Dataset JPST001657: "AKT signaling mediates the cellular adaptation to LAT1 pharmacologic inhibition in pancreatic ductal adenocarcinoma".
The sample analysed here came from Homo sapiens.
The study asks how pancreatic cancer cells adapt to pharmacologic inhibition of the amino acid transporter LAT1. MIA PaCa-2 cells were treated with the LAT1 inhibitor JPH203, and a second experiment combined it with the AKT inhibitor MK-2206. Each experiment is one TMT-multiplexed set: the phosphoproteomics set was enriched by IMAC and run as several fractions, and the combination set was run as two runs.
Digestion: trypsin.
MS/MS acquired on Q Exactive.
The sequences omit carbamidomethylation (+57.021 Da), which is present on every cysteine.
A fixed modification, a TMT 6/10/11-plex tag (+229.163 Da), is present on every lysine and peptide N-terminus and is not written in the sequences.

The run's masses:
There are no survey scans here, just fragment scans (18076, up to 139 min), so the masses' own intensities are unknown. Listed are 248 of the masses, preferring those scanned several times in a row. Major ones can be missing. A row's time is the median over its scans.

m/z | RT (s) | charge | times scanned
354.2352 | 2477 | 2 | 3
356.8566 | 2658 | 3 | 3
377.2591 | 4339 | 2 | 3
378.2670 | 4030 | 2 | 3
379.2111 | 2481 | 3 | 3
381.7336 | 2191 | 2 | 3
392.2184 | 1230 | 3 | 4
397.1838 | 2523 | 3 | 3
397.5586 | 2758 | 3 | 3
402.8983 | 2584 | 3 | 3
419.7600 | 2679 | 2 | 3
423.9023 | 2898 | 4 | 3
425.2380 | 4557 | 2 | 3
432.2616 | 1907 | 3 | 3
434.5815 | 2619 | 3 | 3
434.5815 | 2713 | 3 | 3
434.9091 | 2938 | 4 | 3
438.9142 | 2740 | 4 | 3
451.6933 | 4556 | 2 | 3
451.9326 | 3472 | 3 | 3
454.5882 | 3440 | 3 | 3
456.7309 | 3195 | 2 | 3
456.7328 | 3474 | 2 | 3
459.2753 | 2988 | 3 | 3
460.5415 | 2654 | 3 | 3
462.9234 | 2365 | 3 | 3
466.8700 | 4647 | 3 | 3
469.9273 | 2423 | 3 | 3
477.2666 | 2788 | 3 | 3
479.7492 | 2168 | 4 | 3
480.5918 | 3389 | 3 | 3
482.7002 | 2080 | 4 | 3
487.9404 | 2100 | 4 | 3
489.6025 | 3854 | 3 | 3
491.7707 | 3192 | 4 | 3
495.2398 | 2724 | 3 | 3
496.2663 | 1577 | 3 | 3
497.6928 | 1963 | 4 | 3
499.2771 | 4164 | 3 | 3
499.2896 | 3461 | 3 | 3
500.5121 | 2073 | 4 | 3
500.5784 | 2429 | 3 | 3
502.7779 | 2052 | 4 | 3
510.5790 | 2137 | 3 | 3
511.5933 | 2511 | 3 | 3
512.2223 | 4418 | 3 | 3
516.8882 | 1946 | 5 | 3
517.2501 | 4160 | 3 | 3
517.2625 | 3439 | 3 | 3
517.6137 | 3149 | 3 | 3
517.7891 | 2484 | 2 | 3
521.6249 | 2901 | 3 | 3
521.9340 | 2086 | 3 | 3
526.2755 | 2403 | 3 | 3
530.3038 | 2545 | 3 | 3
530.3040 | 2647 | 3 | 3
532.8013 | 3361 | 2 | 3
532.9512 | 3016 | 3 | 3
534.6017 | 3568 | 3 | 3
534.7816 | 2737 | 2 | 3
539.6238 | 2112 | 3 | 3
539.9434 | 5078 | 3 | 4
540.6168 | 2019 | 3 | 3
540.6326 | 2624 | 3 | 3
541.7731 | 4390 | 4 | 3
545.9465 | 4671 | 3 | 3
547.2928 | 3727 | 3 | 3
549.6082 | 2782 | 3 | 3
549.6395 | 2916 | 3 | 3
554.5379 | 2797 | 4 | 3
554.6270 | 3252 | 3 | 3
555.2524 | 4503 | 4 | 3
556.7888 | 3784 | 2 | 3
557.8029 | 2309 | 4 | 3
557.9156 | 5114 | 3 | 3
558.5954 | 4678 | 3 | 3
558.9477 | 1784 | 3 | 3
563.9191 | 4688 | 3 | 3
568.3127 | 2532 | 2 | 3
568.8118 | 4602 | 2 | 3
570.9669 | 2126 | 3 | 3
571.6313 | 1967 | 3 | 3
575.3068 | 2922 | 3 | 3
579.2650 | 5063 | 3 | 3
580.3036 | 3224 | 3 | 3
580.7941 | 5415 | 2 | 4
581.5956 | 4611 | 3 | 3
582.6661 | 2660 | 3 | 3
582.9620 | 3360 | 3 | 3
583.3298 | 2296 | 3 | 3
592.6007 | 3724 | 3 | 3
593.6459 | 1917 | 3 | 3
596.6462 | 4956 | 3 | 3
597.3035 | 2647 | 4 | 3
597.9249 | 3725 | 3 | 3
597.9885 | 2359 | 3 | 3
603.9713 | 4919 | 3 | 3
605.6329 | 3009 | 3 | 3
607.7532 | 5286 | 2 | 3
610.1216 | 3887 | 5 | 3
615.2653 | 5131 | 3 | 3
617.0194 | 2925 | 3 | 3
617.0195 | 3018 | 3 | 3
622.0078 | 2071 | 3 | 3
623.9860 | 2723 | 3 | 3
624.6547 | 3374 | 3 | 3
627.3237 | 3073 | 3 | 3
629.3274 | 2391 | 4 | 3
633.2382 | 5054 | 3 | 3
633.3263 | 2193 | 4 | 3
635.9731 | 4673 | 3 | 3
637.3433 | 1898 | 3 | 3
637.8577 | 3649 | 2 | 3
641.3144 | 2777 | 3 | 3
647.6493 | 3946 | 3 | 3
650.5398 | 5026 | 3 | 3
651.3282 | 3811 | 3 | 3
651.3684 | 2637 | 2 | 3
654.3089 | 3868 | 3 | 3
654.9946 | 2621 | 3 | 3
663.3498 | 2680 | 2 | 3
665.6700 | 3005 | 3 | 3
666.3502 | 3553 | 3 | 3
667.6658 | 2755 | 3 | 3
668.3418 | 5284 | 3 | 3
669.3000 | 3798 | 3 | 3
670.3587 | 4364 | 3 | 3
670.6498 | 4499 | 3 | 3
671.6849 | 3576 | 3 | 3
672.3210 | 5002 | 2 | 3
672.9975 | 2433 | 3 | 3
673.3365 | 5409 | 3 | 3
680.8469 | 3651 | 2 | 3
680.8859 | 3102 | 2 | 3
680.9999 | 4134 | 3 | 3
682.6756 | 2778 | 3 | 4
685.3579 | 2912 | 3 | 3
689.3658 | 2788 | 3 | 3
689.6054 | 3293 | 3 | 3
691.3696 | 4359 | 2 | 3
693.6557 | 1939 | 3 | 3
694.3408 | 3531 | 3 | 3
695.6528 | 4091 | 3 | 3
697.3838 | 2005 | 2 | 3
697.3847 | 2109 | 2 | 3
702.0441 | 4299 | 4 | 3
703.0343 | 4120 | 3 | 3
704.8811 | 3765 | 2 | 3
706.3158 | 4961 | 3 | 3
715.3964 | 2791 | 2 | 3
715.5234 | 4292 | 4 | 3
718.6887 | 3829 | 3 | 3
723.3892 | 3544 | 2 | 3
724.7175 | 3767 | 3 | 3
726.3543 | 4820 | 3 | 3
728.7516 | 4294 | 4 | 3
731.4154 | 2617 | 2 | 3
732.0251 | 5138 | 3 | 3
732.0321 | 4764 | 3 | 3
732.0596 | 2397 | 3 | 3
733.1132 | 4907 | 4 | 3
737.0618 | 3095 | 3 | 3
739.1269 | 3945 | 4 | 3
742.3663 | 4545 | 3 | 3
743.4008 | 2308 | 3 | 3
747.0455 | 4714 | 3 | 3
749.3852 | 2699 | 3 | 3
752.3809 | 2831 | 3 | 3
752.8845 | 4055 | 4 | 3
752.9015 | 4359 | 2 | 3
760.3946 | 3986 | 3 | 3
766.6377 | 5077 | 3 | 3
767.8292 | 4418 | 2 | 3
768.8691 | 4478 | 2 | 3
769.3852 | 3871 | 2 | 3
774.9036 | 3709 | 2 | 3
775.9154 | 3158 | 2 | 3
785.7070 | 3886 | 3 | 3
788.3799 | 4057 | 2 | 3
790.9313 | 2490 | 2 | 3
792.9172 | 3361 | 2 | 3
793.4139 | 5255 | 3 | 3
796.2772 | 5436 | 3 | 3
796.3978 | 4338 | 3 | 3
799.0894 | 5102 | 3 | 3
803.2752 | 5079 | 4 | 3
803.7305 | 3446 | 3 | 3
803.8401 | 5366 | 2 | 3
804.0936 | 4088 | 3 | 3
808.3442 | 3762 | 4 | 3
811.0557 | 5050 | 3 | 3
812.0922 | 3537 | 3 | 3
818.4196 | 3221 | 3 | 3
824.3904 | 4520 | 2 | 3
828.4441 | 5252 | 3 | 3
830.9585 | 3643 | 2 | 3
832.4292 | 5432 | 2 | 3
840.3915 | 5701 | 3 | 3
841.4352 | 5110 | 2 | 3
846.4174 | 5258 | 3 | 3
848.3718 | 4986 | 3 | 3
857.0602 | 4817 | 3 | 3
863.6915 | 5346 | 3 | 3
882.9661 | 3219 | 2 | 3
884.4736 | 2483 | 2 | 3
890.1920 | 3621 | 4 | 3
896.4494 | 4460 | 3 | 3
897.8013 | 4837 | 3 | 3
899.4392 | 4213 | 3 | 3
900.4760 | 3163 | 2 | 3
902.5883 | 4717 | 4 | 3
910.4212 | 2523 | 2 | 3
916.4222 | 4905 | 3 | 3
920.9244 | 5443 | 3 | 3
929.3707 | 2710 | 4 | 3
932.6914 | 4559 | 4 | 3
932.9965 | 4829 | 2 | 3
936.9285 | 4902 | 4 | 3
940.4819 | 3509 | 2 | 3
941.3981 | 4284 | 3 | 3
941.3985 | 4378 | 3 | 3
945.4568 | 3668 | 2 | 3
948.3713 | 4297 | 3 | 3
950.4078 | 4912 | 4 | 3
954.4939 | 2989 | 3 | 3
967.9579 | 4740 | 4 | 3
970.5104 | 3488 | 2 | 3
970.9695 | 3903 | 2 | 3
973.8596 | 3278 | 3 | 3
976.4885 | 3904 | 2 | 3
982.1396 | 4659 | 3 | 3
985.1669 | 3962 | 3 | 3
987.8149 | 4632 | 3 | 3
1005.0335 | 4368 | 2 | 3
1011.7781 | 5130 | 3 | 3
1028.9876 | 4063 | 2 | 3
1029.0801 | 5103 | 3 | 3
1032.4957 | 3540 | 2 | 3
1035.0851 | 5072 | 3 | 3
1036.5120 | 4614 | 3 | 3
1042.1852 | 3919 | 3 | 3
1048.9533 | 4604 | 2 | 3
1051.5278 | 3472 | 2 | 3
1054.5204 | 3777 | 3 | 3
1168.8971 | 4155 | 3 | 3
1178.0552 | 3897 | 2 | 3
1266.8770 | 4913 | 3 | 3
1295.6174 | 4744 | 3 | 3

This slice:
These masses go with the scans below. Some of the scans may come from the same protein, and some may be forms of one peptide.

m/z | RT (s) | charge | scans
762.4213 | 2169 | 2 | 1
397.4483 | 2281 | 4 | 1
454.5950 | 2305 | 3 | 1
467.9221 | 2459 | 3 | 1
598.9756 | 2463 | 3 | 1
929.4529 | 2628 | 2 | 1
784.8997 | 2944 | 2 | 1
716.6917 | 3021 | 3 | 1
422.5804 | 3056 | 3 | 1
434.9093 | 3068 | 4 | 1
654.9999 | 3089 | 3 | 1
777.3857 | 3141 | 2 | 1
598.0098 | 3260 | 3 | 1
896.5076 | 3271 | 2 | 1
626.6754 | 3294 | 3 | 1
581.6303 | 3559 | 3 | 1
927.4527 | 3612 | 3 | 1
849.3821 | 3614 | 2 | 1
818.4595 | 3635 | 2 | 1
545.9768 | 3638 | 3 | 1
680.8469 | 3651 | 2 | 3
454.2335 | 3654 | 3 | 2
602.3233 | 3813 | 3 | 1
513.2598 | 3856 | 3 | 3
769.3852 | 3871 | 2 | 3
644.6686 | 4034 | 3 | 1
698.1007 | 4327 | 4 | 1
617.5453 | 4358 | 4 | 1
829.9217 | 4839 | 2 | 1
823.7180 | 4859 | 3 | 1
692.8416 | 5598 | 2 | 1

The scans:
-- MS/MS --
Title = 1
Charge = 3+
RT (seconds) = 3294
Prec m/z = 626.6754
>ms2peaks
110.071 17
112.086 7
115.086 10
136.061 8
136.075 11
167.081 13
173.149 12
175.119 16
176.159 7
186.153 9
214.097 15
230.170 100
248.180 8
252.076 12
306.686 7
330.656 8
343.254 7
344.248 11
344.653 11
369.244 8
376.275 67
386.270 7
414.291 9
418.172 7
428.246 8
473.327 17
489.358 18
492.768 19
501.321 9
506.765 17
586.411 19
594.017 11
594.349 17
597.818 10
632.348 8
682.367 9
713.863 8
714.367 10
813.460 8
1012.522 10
Proposed peptide: RPESPSEIS(ph)PIK
Conf.: very strong
From: Wings apart-like protein homolog (WAPL, Q7Z5K2)
Fragment assignments: {"376.275": "y1 +K", "489.358": "y2 +I", "586.411": "y3 +P", "386.270": "b1 +R", "306.686": "b3 2+ +PE", "1012.522": "b7", "506.765": "b7 2+", "594.349": "b3-H2O", "682.367": "b4-NH3", "597.818": "b9-H3PO4 2+", "594.017": "prec-H3PO4 3+", "112.086": "imm R-NH3", "230.170": "tag ion"}

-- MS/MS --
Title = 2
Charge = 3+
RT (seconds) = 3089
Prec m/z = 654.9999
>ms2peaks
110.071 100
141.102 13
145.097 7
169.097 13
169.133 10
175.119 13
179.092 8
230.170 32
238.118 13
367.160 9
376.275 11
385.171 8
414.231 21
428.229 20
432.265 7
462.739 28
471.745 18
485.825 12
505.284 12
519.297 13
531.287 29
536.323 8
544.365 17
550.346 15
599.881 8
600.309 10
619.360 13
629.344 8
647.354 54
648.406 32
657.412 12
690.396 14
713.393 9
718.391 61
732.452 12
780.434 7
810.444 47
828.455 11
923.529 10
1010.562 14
Proposed peptide: TTSQAHSLPLS(ph)PASTR
Conf.: very strong
From: Nuclear factor NF-kappa-B p105 subunit (NFKB1, P19838)
Fragment assignments: {"175.119": "y1 +R", "531.287": "y5", "432.265": "b2 +TT", "519.297": "b3 +S", "647.354": "b4 +Q", "718.391": "b5 +A", "428.229": "b6 2+ +H", "471.745": "b7 2+ +S", "600.309": "y6-H3PO4", "713.393": "y7-H3PO4", "810.444": "y8-H3PO4", "923.529": "y9-H3PO4", "1010.562": "y10-H3PO4", "629.344": "b4-H2O", "462.739": "b7-H2O 2+", "619.360": "a4", "690.396": "a5", "141.102": "int(PA-CO)", "169.097": "int(PA)", "110.071": "imm H", "230.170": "tag ion"}

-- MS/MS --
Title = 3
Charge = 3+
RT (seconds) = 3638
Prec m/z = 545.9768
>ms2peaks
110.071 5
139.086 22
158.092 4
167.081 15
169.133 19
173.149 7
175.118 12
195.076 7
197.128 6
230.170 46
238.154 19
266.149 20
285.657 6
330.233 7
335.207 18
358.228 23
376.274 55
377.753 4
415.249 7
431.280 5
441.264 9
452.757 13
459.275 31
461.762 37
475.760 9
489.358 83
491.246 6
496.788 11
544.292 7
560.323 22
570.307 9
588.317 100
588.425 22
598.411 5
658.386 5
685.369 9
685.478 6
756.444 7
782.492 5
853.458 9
Proposed peptide: QTEPVS(ph)PVLK
Conf.: very strong
From: ZZ-type zinc finger-containing protein 3 (ZZZ3, Q8IYH5)
Fragment assignments: {"376.274": "y1 +K", "489.358": "y2 +L", "588.425": "y3 +V", "685.478": "y4 +P", "358.228": "b1 +Q", "459.275": "b2 +T", "588.317": "b3 +E", "685.369": "b4 +P", "377.753": "y5-H3PO4 2+", "441.264": "b2-H2O", "570.307": "b3-H2O", "853.458": "b6-H3PO4", "330.233": "a1", "431.280": "a2", "560.323": "a3", "169.133": "int(PV-CO)", "197.128": "int(PV)", "230.170": "tag ion"}

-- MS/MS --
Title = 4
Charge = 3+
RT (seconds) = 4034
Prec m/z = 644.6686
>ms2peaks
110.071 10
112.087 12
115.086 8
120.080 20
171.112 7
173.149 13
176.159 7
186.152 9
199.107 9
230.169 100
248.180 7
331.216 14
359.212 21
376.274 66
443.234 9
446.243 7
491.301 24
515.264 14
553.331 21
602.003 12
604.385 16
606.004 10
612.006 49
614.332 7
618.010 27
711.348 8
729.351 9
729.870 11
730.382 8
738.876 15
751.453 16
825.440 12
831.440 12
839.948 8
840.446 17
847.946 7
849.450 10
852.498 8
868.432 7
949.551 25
Proposed peptide: ESS(ph)VDRPTFLDK
Conf.: strong
From: Trinucleotide repeat-containing gene 6C protein (TNRC6C, Q9HCJ0)
Fragment assignments: {"376.274": "y1 +K", "491.301": "y2 +D", "604.385": "y3 +L", "751.453": "y4 +F", "852.498": "y5 +T", "949.551": "y6 +P", "553.331": "y7 2+ +R", "359.212": "b1 +E", "446.243": "b2 +S", "515.264": "b3-H3PO4", "614.332": "b4-H3PO4", "443.234": "b6-H3PO4 2+", "729.870": "b11-H3PO4 2+", "331.216": "a1", "612.006": "prec-H3PO4 3+", "171.112": "int(PT-CO)", "199.107": "int(PT)", "112.087": "imm R-NH3", "120.080": "imm F", "230.169": "tag ion"}

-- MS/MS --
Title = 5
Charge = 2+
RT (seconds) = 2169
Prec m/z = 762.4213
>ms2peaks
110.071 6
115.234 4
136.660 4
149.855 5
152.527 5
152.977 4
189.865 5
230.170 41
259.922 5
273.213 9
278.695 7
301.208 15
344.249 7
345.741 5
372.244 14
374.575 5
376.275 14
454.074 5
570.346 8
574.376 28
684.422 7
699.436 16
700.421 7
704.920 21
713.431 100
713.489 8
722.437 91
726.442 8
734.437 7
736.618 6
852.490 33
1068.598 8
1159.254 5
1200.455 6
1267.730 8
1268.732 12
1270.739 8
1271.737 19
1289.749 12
Proposed peptide: AAPTRGS(ph)PTK
Conf.: very strong
From: ZZ-type zinc finger-containing protein 3 (ZZZ3, Q8IYH5)
Fragment assignments: {"376.275": "y1 +K", "574.376": "y3 +PT", "301.208": "b1 +A", "372.244": "b2 +A", "570.346": "b4 +PT", "726.442": "b5 +R", "700.421": "y5-H3PO4", "852.490": "b7-H3PO4", "273.213": "a1", "344.249": "a2", "713.431": "prec-H3PO4 2+", "230.170": "tag ion"}

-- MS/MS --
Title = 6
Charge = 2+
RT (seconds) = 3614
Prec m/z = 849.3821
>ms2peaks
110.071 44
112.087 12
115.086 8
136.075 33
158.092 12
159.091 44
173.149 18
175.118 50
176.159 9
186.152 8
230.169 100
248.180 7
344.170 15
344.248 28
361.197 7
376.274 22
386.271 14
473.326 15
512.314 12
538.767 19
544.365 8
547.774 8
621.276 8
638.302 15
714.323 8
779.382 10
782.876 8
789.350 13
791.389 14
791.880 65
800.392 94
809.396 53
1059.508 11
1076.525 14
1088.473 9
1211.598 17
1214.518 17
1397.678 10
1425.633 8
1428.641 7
Proposed peptide: RGS(ph)FSSENYWR
Conf.: strong
From: RNA demethylase ALKBH5 (ALKBH5, Q6P6C2)
Fragment assignments: {"175.118": "y1 +R", "361.197": "y2 +W", "638.302": "y4 +NY", "1088.473": "y8", "386.271": "b1 +R", "158.092": "y1-NH3", "344.170": "y2-NH3", "621.276": "y4-NH3", "1214.518": "y10-H3PO4", "512.314": "b3-H3PO4", "1076.525": "b8-H3PO4", "538.767": "b8-H3PO4 2+", "800.392": "prec-H3PO4 2+", "112.087": "imm R-NH3", "136.075": "imm Y", "159.091": "imm W", "230.169": "tag ion"}

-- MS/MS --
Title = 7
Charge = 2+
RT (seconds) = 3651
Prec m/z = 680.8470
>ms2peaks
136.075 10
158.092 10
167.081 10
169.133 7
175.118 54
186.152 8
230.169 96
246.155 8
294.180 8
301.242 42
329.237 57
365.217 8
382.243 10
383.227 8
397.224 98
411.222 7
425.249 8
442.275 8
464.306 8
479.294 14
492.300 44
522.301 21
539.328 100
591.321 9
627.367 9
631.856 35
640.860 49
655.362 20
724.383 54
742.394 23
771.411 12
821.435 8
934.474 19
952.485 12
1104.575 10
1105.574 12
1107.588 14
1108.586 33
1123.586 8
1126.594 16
Proposed peptide: VYYS(ph)PPVAR
Conf.: very strong
From: Microtubule cross-linking factor 2 (MTCL2, O94964)
Fragment assignments: {"175.118": "y1 +R", "246.155": "y2 +A", "442.275": "y4 +PV", "539.328": "y5 +P", "329.237": "b1 +V", "492.300": "b2 +Y", "655.362": "b3 +Y", "158.092": "y1-NH3", "425.249": "y4-NH3", "522.301": "y5-NH3", "771.411": "y7-H3PO4", "934.474": "y8-H3PO4", "724.383": "b4-H3PO4", "821.435": "b5-H3PO4", "301.242": "a1", "464.306": "a2", "627.367": "a3", "631.856": "prec-H3PO4 2+", "294.180": "int(PPV)", "365.217": "int(PPVA)", "136.075": "imm Y", "230.169": "tag ion"}

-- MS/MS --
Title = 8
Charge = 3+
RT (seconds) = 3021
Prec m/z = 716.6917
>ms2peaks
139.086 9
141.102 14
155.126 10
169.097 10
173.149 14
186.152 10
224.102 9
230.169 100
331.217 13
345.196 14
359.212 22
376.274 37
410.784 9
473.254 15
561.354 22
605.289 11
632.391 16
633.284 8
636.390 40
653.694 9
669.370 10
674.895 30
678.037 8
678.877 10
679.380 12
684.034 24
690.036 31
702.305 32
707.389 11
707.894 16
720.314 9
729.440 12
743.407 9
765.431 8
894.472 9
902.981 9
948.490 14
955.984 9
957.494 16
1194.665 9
Proposed peptide: ENCS(ph)PKEEPYK
Conf.: very strong
From: Sodium/myo-inositol cotransporter (SLC5A3, P53794)
Fragment assignments: {"376.274": "y1 +K", "636.390": "y3 +PY", "765.431": "y4 +E", "894.472": "y5 +E", "674.895": "y7 2+ +PK", "359.212": "b1 +E", "473.254": "b2 +N", "633.284": "b3 +C", "702.305": "b4-H3PO4", "331.217": "a1", "605.289": "a3", "684.034": "prec-H3PO4 3+", "230.169": "tag ion"}

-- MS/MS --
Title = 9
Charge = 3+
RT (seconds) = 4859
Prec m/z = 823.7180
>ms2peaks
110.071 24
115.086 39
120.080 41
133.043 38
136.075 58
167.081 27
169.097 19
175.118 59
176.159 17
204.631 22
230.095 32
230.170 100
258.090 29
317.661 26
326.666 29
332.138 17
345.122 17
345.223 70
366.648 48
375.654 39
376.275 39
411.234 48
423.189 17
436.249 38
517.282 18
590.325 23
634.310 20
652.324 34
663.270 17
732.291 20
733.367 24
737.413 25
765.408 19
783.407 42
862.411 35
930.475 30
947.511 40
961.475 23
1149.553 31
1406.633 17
Proposed peptide: S(ph)HESLLSPCSTVECLDLGR
Conf.: very strong
From: Isoform 2 of Ras GTPase-activating protein nGAP (RASAL2, Q9UJF2-2) (or a close relative)
Fragment assignments: {"175.118": "y1 +R", "345.223": "y3 +LG", "733.367": "y6 +CLD", "862.411": "y7 +E", "961.475": "y8 +V", "1149.553": "y10 +ST", "1406.633": "y12 +PC", "663.270": "b3 +S(ph)HE", "332.138": "b3 2+", "375.654": "b4 2+ +S", "436.249": "b2-H3PO4", "652.324": "b4-H3PO4", "732.291": "b4-H2O", "326.666": "b4-H3PO4 2+", "366.648": "b4-H2O 2+", "765.408": "b5-H3PO4", "423.189": "b5-H2O 2+", "230.095": "int(PC-CO)", "258.090": "int(PC)", "345.122": "int(SPC)", "110.071": "imm H", "133.043": "imm C(cam)", "230.170": "tag ion"}

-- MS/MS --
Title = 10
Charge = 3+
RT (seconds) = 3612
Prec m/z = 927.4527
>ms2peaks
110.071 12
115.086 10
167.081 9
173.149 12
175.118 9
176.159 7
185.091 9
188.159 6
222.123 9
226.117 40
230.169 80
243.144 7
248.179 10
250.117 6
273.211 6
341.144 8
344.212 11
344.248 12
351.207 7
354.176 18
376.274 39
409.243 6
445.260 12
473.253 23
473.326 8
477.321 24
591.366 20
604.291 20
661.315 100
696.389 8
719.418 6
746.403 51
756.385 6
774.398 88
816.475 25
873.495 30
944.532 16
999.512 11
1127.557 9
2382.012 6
Proposed peptide: NEMGIPQQTTS(ph)PENAGPQNTK
Conf.: moderate
Not ruled out: NEMGIPQQTT(ph)SPENAGPQNTK [very weak]; NEMGIPQQT(ph)TSPENAGPQNTK [very weak]
Too few site-determining ions to place the modification firmly.
From: Disks large-associated protein 5 (DLGAP5, Q15398)
Fragment assignments for the leading candidate: {"376.274": "y1 +K", "477.321": "y2 +T", "591.366": "y3 +N", "719.418": "y4 +Q", "816.475": "y5 +P", "873.495": "y6 +G", "944.532": "y7 +A", "344.212": "b1 +N", "473.253": "b2 +E", "604.291": "b3 +M", "661.315": "b4 +G", "774.398": "b5 +I", "999.512": "b7 +PQ", "1127.557": "b8 +Q", "351.207": "y4-H2O 2+", "756.385": "b5-H2O", "445.260": "a2", "746.403": "a5", "226.117": "int(PQ)", "341.144": "int(PEN)", "354.176": "int(PQQ)", "230.169": "tag ion"}

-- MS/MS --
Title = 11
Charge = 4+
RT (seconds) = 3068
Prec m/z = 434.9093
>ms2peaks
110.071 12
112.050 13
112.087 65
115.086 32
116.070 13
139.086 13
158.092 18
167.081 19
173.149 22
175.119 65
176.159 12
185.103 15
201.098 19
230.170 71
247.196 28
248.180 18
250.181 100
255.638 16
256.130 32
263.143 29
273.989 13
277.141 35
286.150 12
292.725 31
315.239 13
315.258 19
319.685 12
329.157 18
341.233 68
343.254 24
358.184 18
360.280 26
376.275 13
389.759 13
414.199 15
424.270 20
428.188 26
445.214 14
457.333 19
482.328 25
Proposed peptide: unassigned

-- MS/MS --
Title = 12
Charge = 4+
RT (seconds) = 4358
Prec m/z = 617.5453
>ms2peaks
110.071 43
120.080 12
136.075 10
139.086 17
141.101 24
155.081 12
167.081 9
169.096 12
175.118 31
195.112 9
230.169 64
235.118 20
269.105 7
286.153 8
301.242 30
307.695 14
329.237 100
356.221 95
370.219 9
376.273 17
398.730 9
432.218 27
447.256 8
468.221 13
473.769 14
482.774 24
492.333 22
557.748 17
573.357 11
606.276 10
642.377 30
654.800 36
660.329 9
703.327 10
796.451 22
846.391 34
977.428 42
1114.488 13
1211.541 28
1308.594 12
Proposed peptide: VPFS(ph)PGPAPPPHMGELDQER
Conf.: very strong
From: GRB10-interacting GYF protein 2 (GIGYF2, Q6Y7W6)
Fragment assignments: {"175.118": "y1 +R", "432.218": "y3 +QE", "660.329": "y5 +LD", "846.391": "y7 +GE", "977.428": "y8 +M", "1114.488": "y9 +H", "557.748": "y9 2+", "1211.541": "y10 +P", "606.276": "y10 2+", "1308.594": "y11 +P", "654.800": "y11 2+", "703.327": "y12 2+ +P", "329.237": "b1 +V", "573.357": "b3 +PF", "642.377": "b4-H3PO4", "796.451": "b6-H3PO4", "301.242": "a1", "141.101": "int(PA-CO)", "155.081": "int(PG)", "169.096": "int(PA)", "195.112": "int(PP)", "235.118": "int(PH)", "269.105": "int(HM)", "110.071": "imm H", "120.080": "imm F", "230.169": "tag ion"}

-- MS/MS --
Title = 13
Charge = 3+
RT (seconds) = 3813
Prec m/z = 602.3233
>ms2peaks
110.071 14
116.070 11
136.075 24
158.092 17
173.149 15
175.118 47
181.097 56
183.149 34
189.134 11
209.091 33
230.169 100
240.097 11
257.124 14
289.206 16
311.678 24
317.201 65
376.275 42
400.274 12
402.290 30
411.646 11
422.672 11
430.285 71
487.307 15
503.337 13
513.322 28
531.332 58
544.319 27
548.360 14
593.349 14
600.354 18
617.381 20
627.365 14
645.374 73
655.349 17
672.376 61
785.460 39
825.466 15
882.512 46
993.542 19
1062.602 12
Proposed peptide: SLTNPT(ph)PIQQQLR
Conf.: very strong
From: Isoform 2 of Ras GTPase-activating protein nGAP (RASAL2, Q9UJF2-2) (or a close relative)
Fragment assignments: {"175.118": "y1 +R", "544.319": "y4 +QQL", "672.376": "y5 +Q", "785.460": "y6 +I", "882.512": "y7 +P", "317.201": "b1 +S", "430.285": "b2 +L", "531.332": "b3 +T", "645.374": "b4 +N", "158.092": "y1-NH3", "655.349": "y5-NH3", "1062.602": "y9-H3PO4", "513.322": "b3-H2O", "627.365": "b4-H2O", "825.466": "b6-H3PO4", "289.206": "a1", "402.290": "a2", "503.337": "a3", "617.381": "a4", "257.124": "int(QQ)", "230.169": "tag ion"}

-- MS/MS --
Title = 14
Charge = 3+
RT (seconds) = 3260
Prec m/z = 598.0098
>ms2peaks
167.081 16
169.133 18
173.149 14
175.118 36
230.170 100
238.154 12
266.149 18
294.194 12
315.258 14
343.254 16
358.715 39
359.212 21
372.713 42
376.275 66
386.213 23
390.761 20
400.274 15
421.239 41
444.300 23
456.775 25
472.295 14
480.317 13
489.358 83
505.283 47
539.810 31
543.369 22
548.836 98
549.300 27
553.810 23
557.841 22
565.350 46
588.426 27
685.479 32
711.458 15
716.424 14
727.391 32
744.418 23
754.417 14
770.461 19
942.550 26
Compared with scan 3, this peptide measures about 156.10 Da heavier. Shared peaks include scan 3's y1, y2, y3 and y4. Moved by the same mass: scan 3's b3 to 744.418 (b4 here).
Proposed peptide: RQTEPVS(ph)PVLK
Conf.: very strong
From: ZZ-type zinc finger-containing protein 3 (ZZZ3, Q8IYH5)
Fragment assignments: {"376.275": "y1 +K", "489.358": "y2 +L", "588.426": "y3 +V", "685.479": "y4 +P", "744.418": "b4", "372.713": "b4 2+", "421.239": "b5 2+ +P", "727.391": "b4-NH3", "505.283": "b7-H3PO4 2+", "553.810": "b8-H3PO4 2+", "716.424": "a4", "565.350": "prec-H3PO4 3+", "230.170": "tag ion"}

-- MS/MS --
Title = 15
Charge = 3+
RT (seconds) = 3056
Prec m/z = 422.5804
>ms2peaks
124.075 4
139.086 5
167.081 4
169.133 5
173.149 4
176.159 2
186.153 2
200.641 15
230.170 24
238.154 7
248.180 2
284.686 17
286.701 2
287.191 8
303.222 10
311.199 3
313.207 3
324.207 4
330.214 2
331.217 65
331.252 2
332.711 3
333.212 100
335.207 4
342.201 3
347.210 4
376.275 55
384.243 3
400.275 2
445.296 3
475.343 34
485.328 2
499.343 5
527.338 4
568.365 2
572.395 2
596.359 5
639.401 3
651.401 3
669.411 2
Proposed peptide: TPVS(ph)PVK
Conf.: very strong
From: Ribosomal protein S6 kinase beta-1 (RPS6KB1, P23443) (or a close relative)
Fragment assignments: {"376.275": "y1 +K", "475.343": "y2 +V", "572.395": "y3 +P", "286.701": "y3 2+", "331.217": "b1 +T", "527.338": "b3 +PV", "596.359": "b4-H3PO4", "303.222": "a1", "400.275": "a2", "499.343": "a3", "230.170": "tag ion"}

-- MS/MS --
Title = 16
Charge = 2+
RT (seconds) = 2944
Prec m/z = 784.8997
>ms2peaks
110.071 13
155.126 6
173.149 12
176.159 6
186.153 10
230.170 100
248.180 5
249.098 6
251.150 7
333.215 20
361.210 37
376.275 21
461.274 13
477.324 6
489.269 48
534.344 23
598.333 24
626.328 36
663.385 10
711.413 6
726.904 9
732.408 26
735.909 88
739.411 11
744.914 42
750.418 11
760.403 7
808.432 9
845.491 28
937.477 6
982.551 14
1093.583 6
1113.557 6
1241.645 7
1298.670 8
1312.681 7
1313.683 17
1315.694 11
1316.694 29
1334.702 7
Proposed peptide: MQHLS(ph)EGTK
Conf.: very strong
From: Acyl-CoA-binding domain-containing protein 5 (ACBD5, Q5T8D3)
Fragment assignments: {"376.275": "y1 +K", "477.324": "y2 +T", "534.344": "y3 +G", "663.385": "y4 +E", "361.210": "b1 +M", "489.269": "b2 +Q", "626.328": "b3 +H", "739.411": "b4 +L", "732.408": "y5-H3PO4", "845.491": "y6-H3PO4", "982.551": "y7-H3PO4", "808.432": "b5-H3PO4", "937.477": "b6-H3PO4", "333.215": "a1", "461.274": "a2", "598.333": "a3", "711.413": "a4", "735.909": "prec-H3PO4 2+", "251.150": "int(HL)", "110.071": "imm H", "230.170": "tag ion"}

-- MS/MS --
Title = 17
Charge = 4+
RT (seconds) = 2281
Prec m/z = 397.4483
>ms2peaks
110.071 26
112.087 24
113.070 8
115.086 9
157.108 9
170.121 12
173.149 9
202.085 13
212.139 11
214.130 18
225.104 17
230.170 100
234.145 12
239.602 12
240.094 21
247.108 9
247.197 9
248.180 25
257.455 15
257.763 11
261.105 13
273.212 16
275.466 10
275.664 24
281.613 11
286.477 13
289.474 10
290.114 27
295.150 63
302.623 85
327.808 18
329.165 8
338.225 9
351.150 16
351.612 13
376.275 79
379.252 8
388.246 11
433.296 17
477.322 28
Proposed peptide: unknown

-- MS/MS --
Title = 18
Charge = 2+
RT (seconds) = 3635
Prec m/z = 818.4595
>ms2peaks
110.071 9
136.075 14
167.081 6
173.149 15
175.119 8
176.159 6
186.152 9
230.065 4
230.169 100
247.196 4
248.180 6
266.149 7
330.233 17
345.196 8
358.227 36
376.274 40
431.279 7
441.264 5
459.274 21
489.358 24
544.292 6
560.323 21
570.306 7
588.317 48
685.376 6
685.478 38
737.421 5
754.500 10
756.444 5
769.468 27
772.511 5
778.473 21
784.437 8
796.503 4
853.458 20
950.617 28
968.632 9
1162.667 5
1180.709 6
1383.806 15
Same neutral mass as scan 3, at another charge and at about the same time. Shared peaks include that scan's b1, b2, b3, b4, y1, y2 and y4.
Proposed peptide: QTEPVS(ph)PVLK
Conf.: very strong
From: ZZ-type zinc finger-containing protein 3 (ZZZ3, Q8IYH5)
Fragment assignments: {"376.274": "y1 +K", "489.358": "y2 +L", "685.478": "y4 +PV", "358.227": "b1 +Q", "459.274": "b2 +T", "588.317": "b3 +E", "685.376": "b4 +P", "784.437": "b5 +V", "754.500": "y5-H3PO4", "950.617": "y7-H3PO4", "1180.709": "y9-H3PO4", "441.264": "b2-H2O", "570.306": "b3-H2O", "853.458": "b6-H3PO4", "1162.667": "b9-H3PO4", "330.233": "a1", "431.279": "a2", "560.323": "a3", "756.444": "a5", "769.468": "prec-H3PO4 2+", "230.169": "tag ion"}

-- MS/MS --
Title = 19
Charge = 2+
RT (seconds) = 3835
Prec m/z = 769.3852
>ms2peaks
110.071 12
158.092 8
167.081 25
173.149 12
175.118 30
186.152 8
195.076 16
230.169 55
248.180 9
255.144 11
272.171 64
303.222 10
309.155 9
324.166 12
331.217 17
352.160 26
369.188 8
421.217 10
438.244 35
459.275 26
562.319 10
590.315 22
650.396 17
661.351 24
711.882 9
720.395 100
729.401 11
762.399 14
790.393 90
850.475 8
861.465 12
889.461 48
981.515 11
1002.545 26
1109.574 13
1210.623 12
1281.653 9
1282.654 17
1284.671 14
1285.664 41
Proposed peptide: TQMAEVLPS(ph)PR
Conf.: very strong
From: DNA topoisomerase 2-alpha (TOP2A, P11388)
Fragment assignments: {"175.118": "y1 +R", "272.171": "y2 +P", "331.217": "b1 +T", "459.275": "b2 +Q", "590.315": "b3 +M", "661.351": "b4 +A", "790.393": "b5 +E", "889.461": "b6 +V", "1002.545": "b7 +L", "158.092": "y1-NH3", "255.144": "y2-NH3", "438.244": "y4-H3PO4", "650.396": "y6-H3PO4", "850.475": "y8-H3PO4", "981.515": "y9-H3PO4", "1109.574": "y10-H3PO4", "303.222": "a1", "562.319": "a3", "762.399": "a5", "861.465": "a6", "720.395": "prec-H3PO4 2+", "230.169": "tag ion"}

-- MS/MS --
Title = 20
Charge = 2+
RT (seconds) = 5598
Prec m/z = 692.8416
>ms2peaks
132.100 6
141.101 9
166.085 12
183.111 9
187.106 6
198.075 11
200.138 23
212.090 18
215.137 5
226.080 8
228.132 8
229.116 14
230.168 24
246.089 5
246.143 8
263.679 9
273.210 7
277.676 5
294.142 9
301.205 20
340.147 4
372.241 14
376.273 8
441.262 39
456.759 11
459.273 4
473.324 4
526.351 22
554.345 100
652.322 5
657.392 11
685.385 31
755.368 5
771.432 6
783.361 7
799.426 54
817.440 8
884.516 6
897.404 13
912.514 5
Proposed peptide: AAS(ph)LMNLENI
Conf.: very strong
From: Sodium channel and clathrin linker 1 (SCLT1, Q96NL6)
Fragment assignments: {"132.100": "y1 +I", "246.143": "y2 +N", "301.205": "b1 +A", "372.241": "b2 +A", "652.322": "b4 +S(ph)L", "783.361": "b5 +M", "897.404": "b6 +N", "228.132": "y2-H2O", "229.116": "y2-NH3", "441.262": "b3-H3PO4", "554.345": "b4-H3PO4", "685.385": "b5-H3PO4", "799.426": "b6-H3PO4", "912.514": "b7-H3PO4", "273.210": "a1", "755.368": "a5", "246.089": "int(MN)", "230.168": "tag ion"}

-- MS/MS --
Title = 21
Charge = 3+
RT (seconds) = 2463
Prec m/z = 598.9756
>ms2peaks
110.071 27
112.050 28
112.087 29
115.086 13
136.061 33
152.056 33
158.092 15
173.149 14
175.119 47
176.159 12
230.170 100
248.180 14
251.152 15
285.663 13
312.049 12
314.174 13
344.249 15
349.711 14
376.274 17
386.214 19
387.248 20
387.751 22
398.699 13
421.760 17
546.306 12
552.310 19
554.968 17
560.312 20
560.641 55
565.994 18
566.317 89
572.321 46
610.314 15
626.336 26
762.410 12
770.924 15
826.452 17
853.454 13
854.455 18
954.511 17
Proposed peptide: RDS(ph)GVGASLTRPNR
Conf.: strong
From: StAR-related lipid transfer protein 13 (STARD13, Q9Y3M8)
Fragment assignments: {"175.119": "y1 +R", "386.214": "y3 +PN", "251.152": "b2 2+ +RD", "158.092": "y1-NH3", "626.336": "y5-NH3", "826.452": "y7-NH3", "954.511": "y9-NH3", "285.663": "b3-H3PO4 2+", "314.174": "b4-H3PO4 2+", "854.455": "b7-H3PO4", "566.317": "prec-H3PO4 3+", "112.087": "imm R-NH3", "230.170": "tag ion"}

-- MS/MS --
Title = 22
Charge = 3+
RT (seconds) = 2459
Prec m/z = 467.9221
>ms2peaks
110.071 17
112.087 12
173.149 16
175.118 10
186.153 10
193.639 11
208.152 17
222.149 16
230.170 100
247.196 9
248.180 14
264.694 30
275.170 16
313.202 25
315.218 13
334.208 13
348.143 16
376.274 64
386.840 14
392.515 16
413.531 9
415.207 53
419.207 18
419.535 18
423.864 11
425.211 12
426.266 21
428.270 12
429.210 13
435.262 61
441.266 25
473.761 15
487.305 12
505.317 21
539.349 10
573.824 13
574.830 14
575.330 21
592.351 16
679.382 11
Proposed peptide: RGLS(ph)SSEK
Conf.: very strong
From: ZZ-type zinc finger-containing protein 3 (ZZZ3, Q8IYH5)
Fragment assignments: {"376.274": "y1 +K", "505.317": "y2 +E", "592.351": "y3 +S", "679.382": "y4 +S", "193.639": "b1 2+ +R", "222.149": "b2 2+ +G", "487.305": "y2-H2O", "426.266": "b2-NH3", "539.349": "b3-NH3", "313.202": "b4-H3PO4 2+", "435.262": "prec-H3PO4 3+", "112.087": "imm R-NH3", "230.170": "tag ion"}

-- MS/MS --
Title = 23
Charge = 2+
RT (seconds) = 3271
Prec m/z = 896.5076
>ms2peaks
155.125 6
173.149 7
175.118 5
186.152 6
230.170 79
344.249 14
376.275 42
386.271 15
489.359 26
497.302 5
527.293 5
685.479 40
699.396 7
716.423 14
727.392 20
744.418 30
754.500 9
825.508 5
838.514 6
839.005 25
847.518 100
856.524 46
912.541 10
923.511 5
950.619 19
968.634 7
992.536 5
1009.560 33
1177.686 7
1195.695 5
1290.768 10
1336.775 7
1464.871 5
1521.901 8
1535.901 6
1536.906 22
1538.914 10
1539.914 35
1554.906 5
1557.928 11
The same neutral mass as scan 14, in a different charge state and at about the same time. The peaks in common include that scan's b4, y1, y2 and y4.
Proposed peptide: RQTEPVS(ph)PVLK
Conf.: very strong
From: ZZ-type zinc finger-containing protein 3 (ZZZ3, Q8IYH5)
Fragment assignments: {"376.275": "y1 +K", "489.359": "y2 +L", "685.479": "y4 +PV", "386.271": "b1 +R", "744.418": "b4 +QTE", "754.500": "y5-H3PO4", "950.619": "y7-H3PO4", "497.302": "b2-NH3", "727.392": "b4-NH3", "923.511": "b6-NH3", "1009.560": "b7-H3PO4", "716.423": "a4", "847.518": "prec-H3PO4 2+", "230.170": "tag ion"}

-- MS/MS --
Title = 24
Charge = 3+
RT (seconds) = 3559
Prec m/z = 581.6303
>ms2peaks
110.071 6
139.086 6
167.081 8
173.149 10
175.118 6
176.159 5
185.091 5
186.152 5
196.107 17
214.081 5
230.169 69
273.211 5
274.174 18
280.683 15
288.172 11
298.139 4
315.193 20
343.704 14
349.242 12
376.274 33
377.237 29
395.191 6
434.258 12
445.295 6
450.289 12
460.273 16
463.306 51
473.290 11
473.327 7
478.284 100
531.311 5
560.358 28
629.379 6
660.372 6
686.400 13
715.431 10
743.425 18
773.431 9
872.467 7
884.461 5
Proposed peptide: FTPPAESGS(ph)PSK
Conf.: very strong
From: Ras-associated and pleckstrin homology domains-containing protein 1 (RAPH1, Q70E73)
Fragment assignments: {"376.274": "y1 +K", "463.306": "y2 +S", "560.358": "y3 +P", "280.683": "y3 2+", "377.237": "b1 +F", "478.284": "b2 +T", "743.425": "b5 +PPA", "872.467": "b6 +E", "445.295": "y2-H2O", "629.379": "y4-H3PO4", "315.193": "y4-H3PO4 2+", "686.400": "y5-H3PO4", "343.704": "y5-H3PO4 2+", "773.431": "y6-H3PO4", "460.273": "b2-H2O", "349.242": "a1", "450.289": "a2", "715.431": "a5", "167.081": "int(PS-H2O)", "185.091": "int(PS)", "298.139": "int(PAE)", "395.191": "int(PPAE)", "230.169": "tag ion"}

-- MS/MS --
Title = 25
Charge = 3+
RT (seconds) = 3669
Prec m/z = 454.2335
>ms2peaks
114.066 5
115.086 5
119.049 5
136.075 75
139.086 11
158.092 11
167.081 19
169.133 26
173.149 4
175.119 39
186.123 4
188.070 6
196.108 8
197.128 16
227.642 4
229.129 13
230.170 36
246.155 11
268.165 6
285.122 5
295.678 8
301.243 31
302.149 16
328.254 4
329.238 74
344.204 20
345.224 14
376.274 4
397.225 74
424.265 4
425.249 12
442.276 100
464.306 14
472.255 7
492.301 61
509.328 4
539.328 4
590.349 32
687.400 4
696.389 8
The same neutral mass as scan 7, at another charge and at about the same time. Recurring here: that scan's b1, b2, y1, y2, y4 and y5.
Proposed peptide: VYYS(ph)PPVAR
Conf.: strong
From: Microtubule cross-linking factor 2 (MTCL2, O94964)
Fragment assignments: {"175.119": "y1 +R", "246.155": "y2 +A", "345.224": "y3 +V", "442.276": "y4 +P", "539.328": "y5 +P", "329.238": "b1 +V", "492.301": "b2 +Y", "158.092": "y1-NH3", "229.129": "y2-NH3", "424.265": "y4-H2O", "425.249": "y4-NH3", "301.243": "a1", "464.306": "a2", "169.133": "int(PV-CO)", "197.128": "int(PV)", "268.165": "int(PVA)", "136.075": "imm Y", "230.170": "tag ion"}

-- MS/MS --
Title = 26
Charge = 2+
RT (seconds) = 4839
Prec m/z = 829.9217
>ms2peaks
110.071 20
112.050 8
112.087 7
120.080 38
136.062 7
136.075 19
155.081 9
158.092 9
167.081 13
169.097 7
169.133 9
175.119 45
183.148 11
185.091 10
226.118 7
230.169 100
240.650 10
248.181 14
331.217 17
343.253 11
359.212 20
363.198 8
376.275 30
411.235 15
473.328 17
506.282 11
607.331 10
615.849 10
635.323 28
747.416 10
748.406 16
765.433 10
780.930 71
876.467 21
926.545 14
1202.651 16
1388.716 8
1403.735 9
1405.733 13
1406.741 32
Proposed peptide: EFELQS(ph)LSLQR
Conf.: weak
Not ruled out: EFELQSLS(ph)LQR [weak]
Too few site-determining ions to place the modification firmly.
From: Microtubule cross-linking factor 2 (MTCL2, O94964)
Fragment assignments for the leading candidate: {"175.119": "y1 +R", "359.212": "b1 +E", "506.282": "b2 +F", "635.323": "b3 +E", "748.406": "b4 +L", "876.467": "b5 +Q", "158.092": "y1-NH3", "926.545": "y8-H3PO4", "1202.651": "y10-H3PO4", "331.217": "a1", "607.331": "a3", "780.930": "prec-H3PO4 2+", "112.087": "imm R-NH3", "120.080": "imm F", "230.169": "tag ion"}

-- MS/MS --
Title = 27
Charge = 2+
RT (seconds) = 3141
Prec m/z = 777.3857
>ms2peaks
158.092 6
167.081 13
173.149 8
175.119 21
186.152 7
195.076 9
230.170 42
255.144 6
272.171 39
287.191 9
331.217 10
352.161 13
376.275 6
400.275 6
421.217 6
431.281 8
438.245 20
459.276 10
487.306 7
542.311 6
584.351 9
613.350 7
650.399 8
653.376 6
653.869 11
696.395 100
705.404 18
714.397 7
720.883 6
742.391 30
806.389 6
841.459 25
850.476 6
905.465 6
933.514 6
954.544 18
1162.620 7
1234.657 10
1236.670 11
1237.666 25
Relative to scan 19, the neutral mass is about 16.00 Da heavier. Shared peaks include scan 19's b1, b2, y1 and y2. Moved by the same mass: that scan's b5 to 806.389, b6 to 905.465.
Proposed peptide: TQM(ox)AEVLPS(ph)PR
Conf.: very strong
From: DNA topoisomerase 2-alpha (TOP2A, P11388)
Fragment assignments: {"175.119": "y1 +R", "272.171": "y2 +P", "331.217": "b1 +T", "459.276": "b2 +Q", "806.389": "b5 +M(ox)AE", "905.465": "b6 +V", "158.092": "y1-NH3", "255.144": "y2-NH3", "438.245": "y4-H3PO4", "650.399": "y6-H3PO4", "850.476": "y8-H3PO4", "542.311": "b3-CH4SO", "613.350": "b4-CH4SO", "742.391": "b5-CH4SO", "841.459": "b6-CH4SO", "954.544": "b7-CH4SO", "431.281": "a2", "230.170": "tag ion"}

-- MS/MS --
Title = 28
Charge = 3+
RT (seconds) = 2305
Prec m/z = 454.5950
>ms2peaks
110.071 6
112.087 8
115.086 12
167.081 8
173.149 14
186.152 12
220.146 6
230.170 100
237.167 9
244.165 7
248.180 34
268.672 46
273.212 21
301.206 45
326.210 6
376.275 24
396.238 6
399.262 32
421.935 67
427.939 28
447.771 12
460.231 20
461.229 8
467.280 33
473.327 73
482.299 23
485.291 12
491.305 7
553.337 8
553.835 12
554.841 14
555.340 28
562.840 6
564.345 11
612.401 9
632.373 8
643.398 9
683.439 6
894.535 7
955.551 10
Proposed peptide: APS(ph)PARPK
Conf.: very strong
From: Microtubule cross-linking factor 2 (MTCL2, O94964)
Fragment assignments: {"376.275": "y1 +K", "473.327": "y2 +P", "237.167": "y2 2+", "399.262": "y5 2+ +PAR", "301.206": "b1 +A", "612.401": "y3-NH3", "683.439": "y4-NH3", "482.299": "y7-H3PO4 2+", "467.280": "b3-H3PO4", "396.238": "b6-H3PO4 2+", "273.212": "a1", "421.935": "prec-H3PO4 3+", "112.087": "imm R-NH3", "230.170": "tag ion"}

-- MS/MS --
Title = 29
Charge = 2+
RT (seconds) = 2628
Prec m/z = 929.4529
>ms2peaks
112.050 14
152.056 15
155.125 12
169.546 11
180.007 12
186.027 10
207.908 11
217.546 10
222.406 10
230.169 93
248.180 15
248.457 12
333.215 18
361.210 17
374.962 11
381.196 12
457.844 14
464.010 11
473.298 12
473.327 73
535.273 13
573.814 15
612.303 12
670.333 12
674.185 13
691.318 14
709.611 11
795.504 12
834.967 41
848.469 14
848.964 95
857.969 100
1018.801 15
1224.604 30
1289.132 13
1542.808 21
Proposed peptide: MSSEGPPRM(ox)S(ph)PK
Conf.: moderate
From: Ataxin-2 (ATXN2, Q99700), if the peptide is right
Fragment assignments: {"473.327": "y2 +PK", "361.210": "b1 +M", "535.273": "b3 +SS", "333.215": "a1", "230.169": "tag ion"}

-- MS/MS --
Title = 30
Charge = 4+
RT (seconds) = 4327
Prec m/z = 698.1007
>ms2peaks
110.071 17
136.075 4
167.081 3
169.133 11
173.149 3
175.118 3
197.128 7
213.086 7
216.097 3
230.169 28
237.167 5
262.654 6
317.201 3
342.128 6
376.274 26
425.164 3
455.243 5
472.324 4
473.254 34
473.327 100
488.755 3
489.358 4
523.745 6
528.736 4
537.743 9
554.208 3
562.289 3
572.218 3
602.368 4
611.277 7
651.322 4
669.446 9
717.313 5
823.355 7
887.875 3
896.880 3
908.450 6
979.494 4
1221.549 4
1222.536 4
Proposed peptide: SSS(ph)PPATHFPDETEITNPVPK
Conf.: moderate
Not ruled out: SS(ph)SPPATHFPDETEITNPVPK [very weak]; SSSPPAT(ph)HFPDETEITNPVPK [very weak]
Too few site-determining ions to place the modification firmly.
From: DNA topoisomerase 2-alpha (TOP2A, P11388)
Fragment assignments for the leading candidate: {"376.274": "y1 +K", "473.327": "y2 +P", "237.167": "y2 2+", "669.446": "y4 +PV", "317.201": "b1 +S", "537.743": "b8 2+", "1221.549": "b9 +F", "611.277": "b9 2+", "717.313": "b11 2+ +PD", "896.880": "b14 2+ +ETE", "473.254": "b3-H3PO4", "488.755": "b8-H3PO4 2+", "528.736": "b8-H2O 2+", "562.289": "b9-H3PO4 2+", "823.355": "b13-H2O 2+", "887.875": "b14-H2O 2+", "169.133": "int(PV-CO)", "197.128": "int(PV)", "213.086": "int(PD)", "216.097": "int(TN)", "342.128": "int(PDE)", "572.218": "int(PDETE)", "651.322": "int(PPATHF)", "110.071": "imm H", "230.169": "tag ion"}

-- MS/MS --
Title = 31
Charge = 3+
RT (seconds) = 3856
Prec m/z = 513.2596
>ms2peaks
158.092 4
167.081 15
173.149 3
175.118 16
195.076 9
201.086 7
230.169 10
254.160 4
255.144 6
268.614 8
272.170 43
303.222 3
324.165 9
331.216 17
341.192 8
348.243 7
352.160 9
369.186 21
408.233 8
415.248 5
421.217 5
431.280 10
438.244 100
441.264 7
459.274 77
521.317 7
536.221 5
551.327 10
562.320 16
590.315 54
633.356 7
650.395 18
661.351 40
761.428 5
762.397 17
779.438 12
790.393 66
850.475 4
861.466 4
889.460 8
The same neutral mass as scan 19, in a different charge state and at about the same time. Recurring here: that scan's b1, b2, b3, b4, b5, b6, y1 and y2.
Proposed peptide: TQMAEVLPS(ph)PR
Conf.: very strong
From: DNA topoisomerase 2-alpha (TOP2A, P11388)
Fragment assignments: {"175.118": "y1 +R", "272.170": "y2 +P", "536.221": "y4 +PS(ph)", "268.614": "y4 2+", "331.216": "b1 +T", "459.274": "b2 +Q", "590.315": "b3 +M", "661.351": "b4 +A", "790.393": "b5 +E", "889.460": "b6 +V", "158.092": "y1-NH3", "254.160": "y2-H2O", "255.144": "y2-NH3", "341.192": "y3-H3PO4", "438.244": "y4-H3PO4", "551.327": "y5-H3PO4", "650.395": "y6-H3PO4", "779.438": "y7-H3PO4", "850.475": "y8-H3PO4", "441.264": "b2-H2O", "303.222": "a1", "431.280": "a2", "562.320": "a3", "633.356": "a4", "762.397": "a5", "861.466": "a6", "201.086": "int(AE)", "230.169": "tag ion"}

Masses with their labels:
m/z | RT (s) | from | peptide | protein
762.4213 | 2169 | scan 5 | AAPTRGS(ph)PTK | ZZZ3
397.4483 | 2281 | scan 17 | unlabelled | -
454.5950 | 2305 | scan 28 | APS(ph)PARPK | MTCL2
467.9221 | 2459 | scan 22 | RGLS(ph)SSEK | ZZZ3
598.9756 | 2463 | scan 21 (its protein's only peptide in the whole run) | RDS(ph)GVGASLTRPNR | STARD13 (rests on one peptide)
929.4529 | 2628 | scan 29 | MSSEGPPRM(ox)S(ph)PK (uncertain) | ATXN2, if the peptide is right
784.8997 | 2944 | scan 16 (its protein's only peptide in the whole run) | MQHLS(ph)EGTK | ACBD5 (rests on one peptide)
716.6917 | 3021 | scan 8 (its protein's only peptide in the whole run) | ENCS(ph)PKEEPYK | SLC5A3 (rests on one peptide)
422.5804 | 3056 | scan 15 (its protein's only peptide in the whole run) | TPVS(ph)PVK | RPS6KB1 (or a close relative) (rests on one peptide)
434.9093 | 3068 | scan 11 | unlabelled | -
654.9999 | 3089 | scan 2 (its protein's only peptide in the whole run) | TTSQAHSLPLS(ph)PASTR | NFKB1 (rests on one peptide)
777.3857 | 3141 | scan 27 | TQM(ox)AEVLPS(ph)PR | TOP2A
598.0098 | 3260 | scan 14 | RQTEPVS(ph)PVLK | ZZZ3
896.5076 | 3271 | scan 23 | RQTEPVS(ph)PVLK | ZZZ3
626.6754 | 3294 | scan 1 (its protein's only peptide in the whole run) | RPESPSEIS(ph)PIK | WAPL (rests on one peptide)
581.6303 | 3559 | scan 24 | FTPPAESGS(ph)PSK | RAPH1
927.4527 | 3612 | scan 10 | NEMGIPQQTTS(ph)PENAGPQNTK (site uncertain) | DLGAP5
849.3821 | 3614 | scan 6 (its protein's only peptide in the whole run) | RGS(ph)FSSENYWR | ALKBH5 (rests on one peptide)
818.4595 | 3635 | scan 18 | QTEPVS(ph)PVLK | ZZZ3
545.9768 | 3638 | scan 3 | QTEPVS(ph)PVLK | ZZZ3
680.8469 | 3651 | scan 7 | VYYS(ph)PPVAR | MTCL2
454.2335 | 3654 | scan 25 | VYYS(ph)PPVAR | MTCL2
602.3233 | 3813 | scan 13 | SLTNPT(ph)PIQQQLR | RASAL2 (or a close relative)
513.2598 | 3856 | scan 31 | TQMAEVLPS(ph)PR | TOP2A
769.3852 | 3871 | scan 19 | TQMAEVLPS(ph)PR | TOP2A
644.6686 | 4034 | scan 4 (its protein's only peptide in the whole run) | ESS(ph)VDRPTFLDK | TNRC6C (rests on one peptide)
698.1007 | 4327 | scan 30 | SSS(ph)PPATHFPDETEITNPVPK (site uncertain) | TOP2A
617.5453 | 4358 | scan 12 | VPFS(ph)PGPAPPPHMGELDQER | GIGYF2
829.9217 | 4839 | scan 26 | EFELQS(ph)LSLQR (site uncertain) | MTCL2
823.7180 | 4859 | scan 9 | S(ph)HESLLSPCSTVECLDLGR | RASAL2 (or a close relative)
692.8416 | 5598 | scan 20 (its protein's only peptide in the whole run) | AAS(ph)LMNLENI | SCLT1 (rests on one peptide)

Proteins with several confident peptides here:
- Scans 3, 5, 14, 18, 22 and 23: 4 peptides of ZZ-type zinc finger-containing protein 3 (ZZZ3, Q8IYH5). These scans cover residues 86-93, 107-117 and 385-394 of its 903 residues.
- Scans 7, 25, 26 and 28: 3 peptides of Microtubule cross-linking factor 2 (MTCL2, O94964). These scans cover residues 33-40, 874-884 and 1252-1260 of its 1661 residues.
- Scans 9 and 13: 2 peptides of Isoform 2 of Ras GTPase-activating protein nGAP (RASAL2, Q9UJF2-2). These scans cover residues 237-255 and 756-768 of its 1280 residues. Each could also come from a close relative.
- Scans 19, 27, 30 and 31: 2 peptides of DNA topoisomerase 2-alpha (TOP2A, P11388). These scans cover residues 1205-1215 and 1391-1411 of its 1531 residues.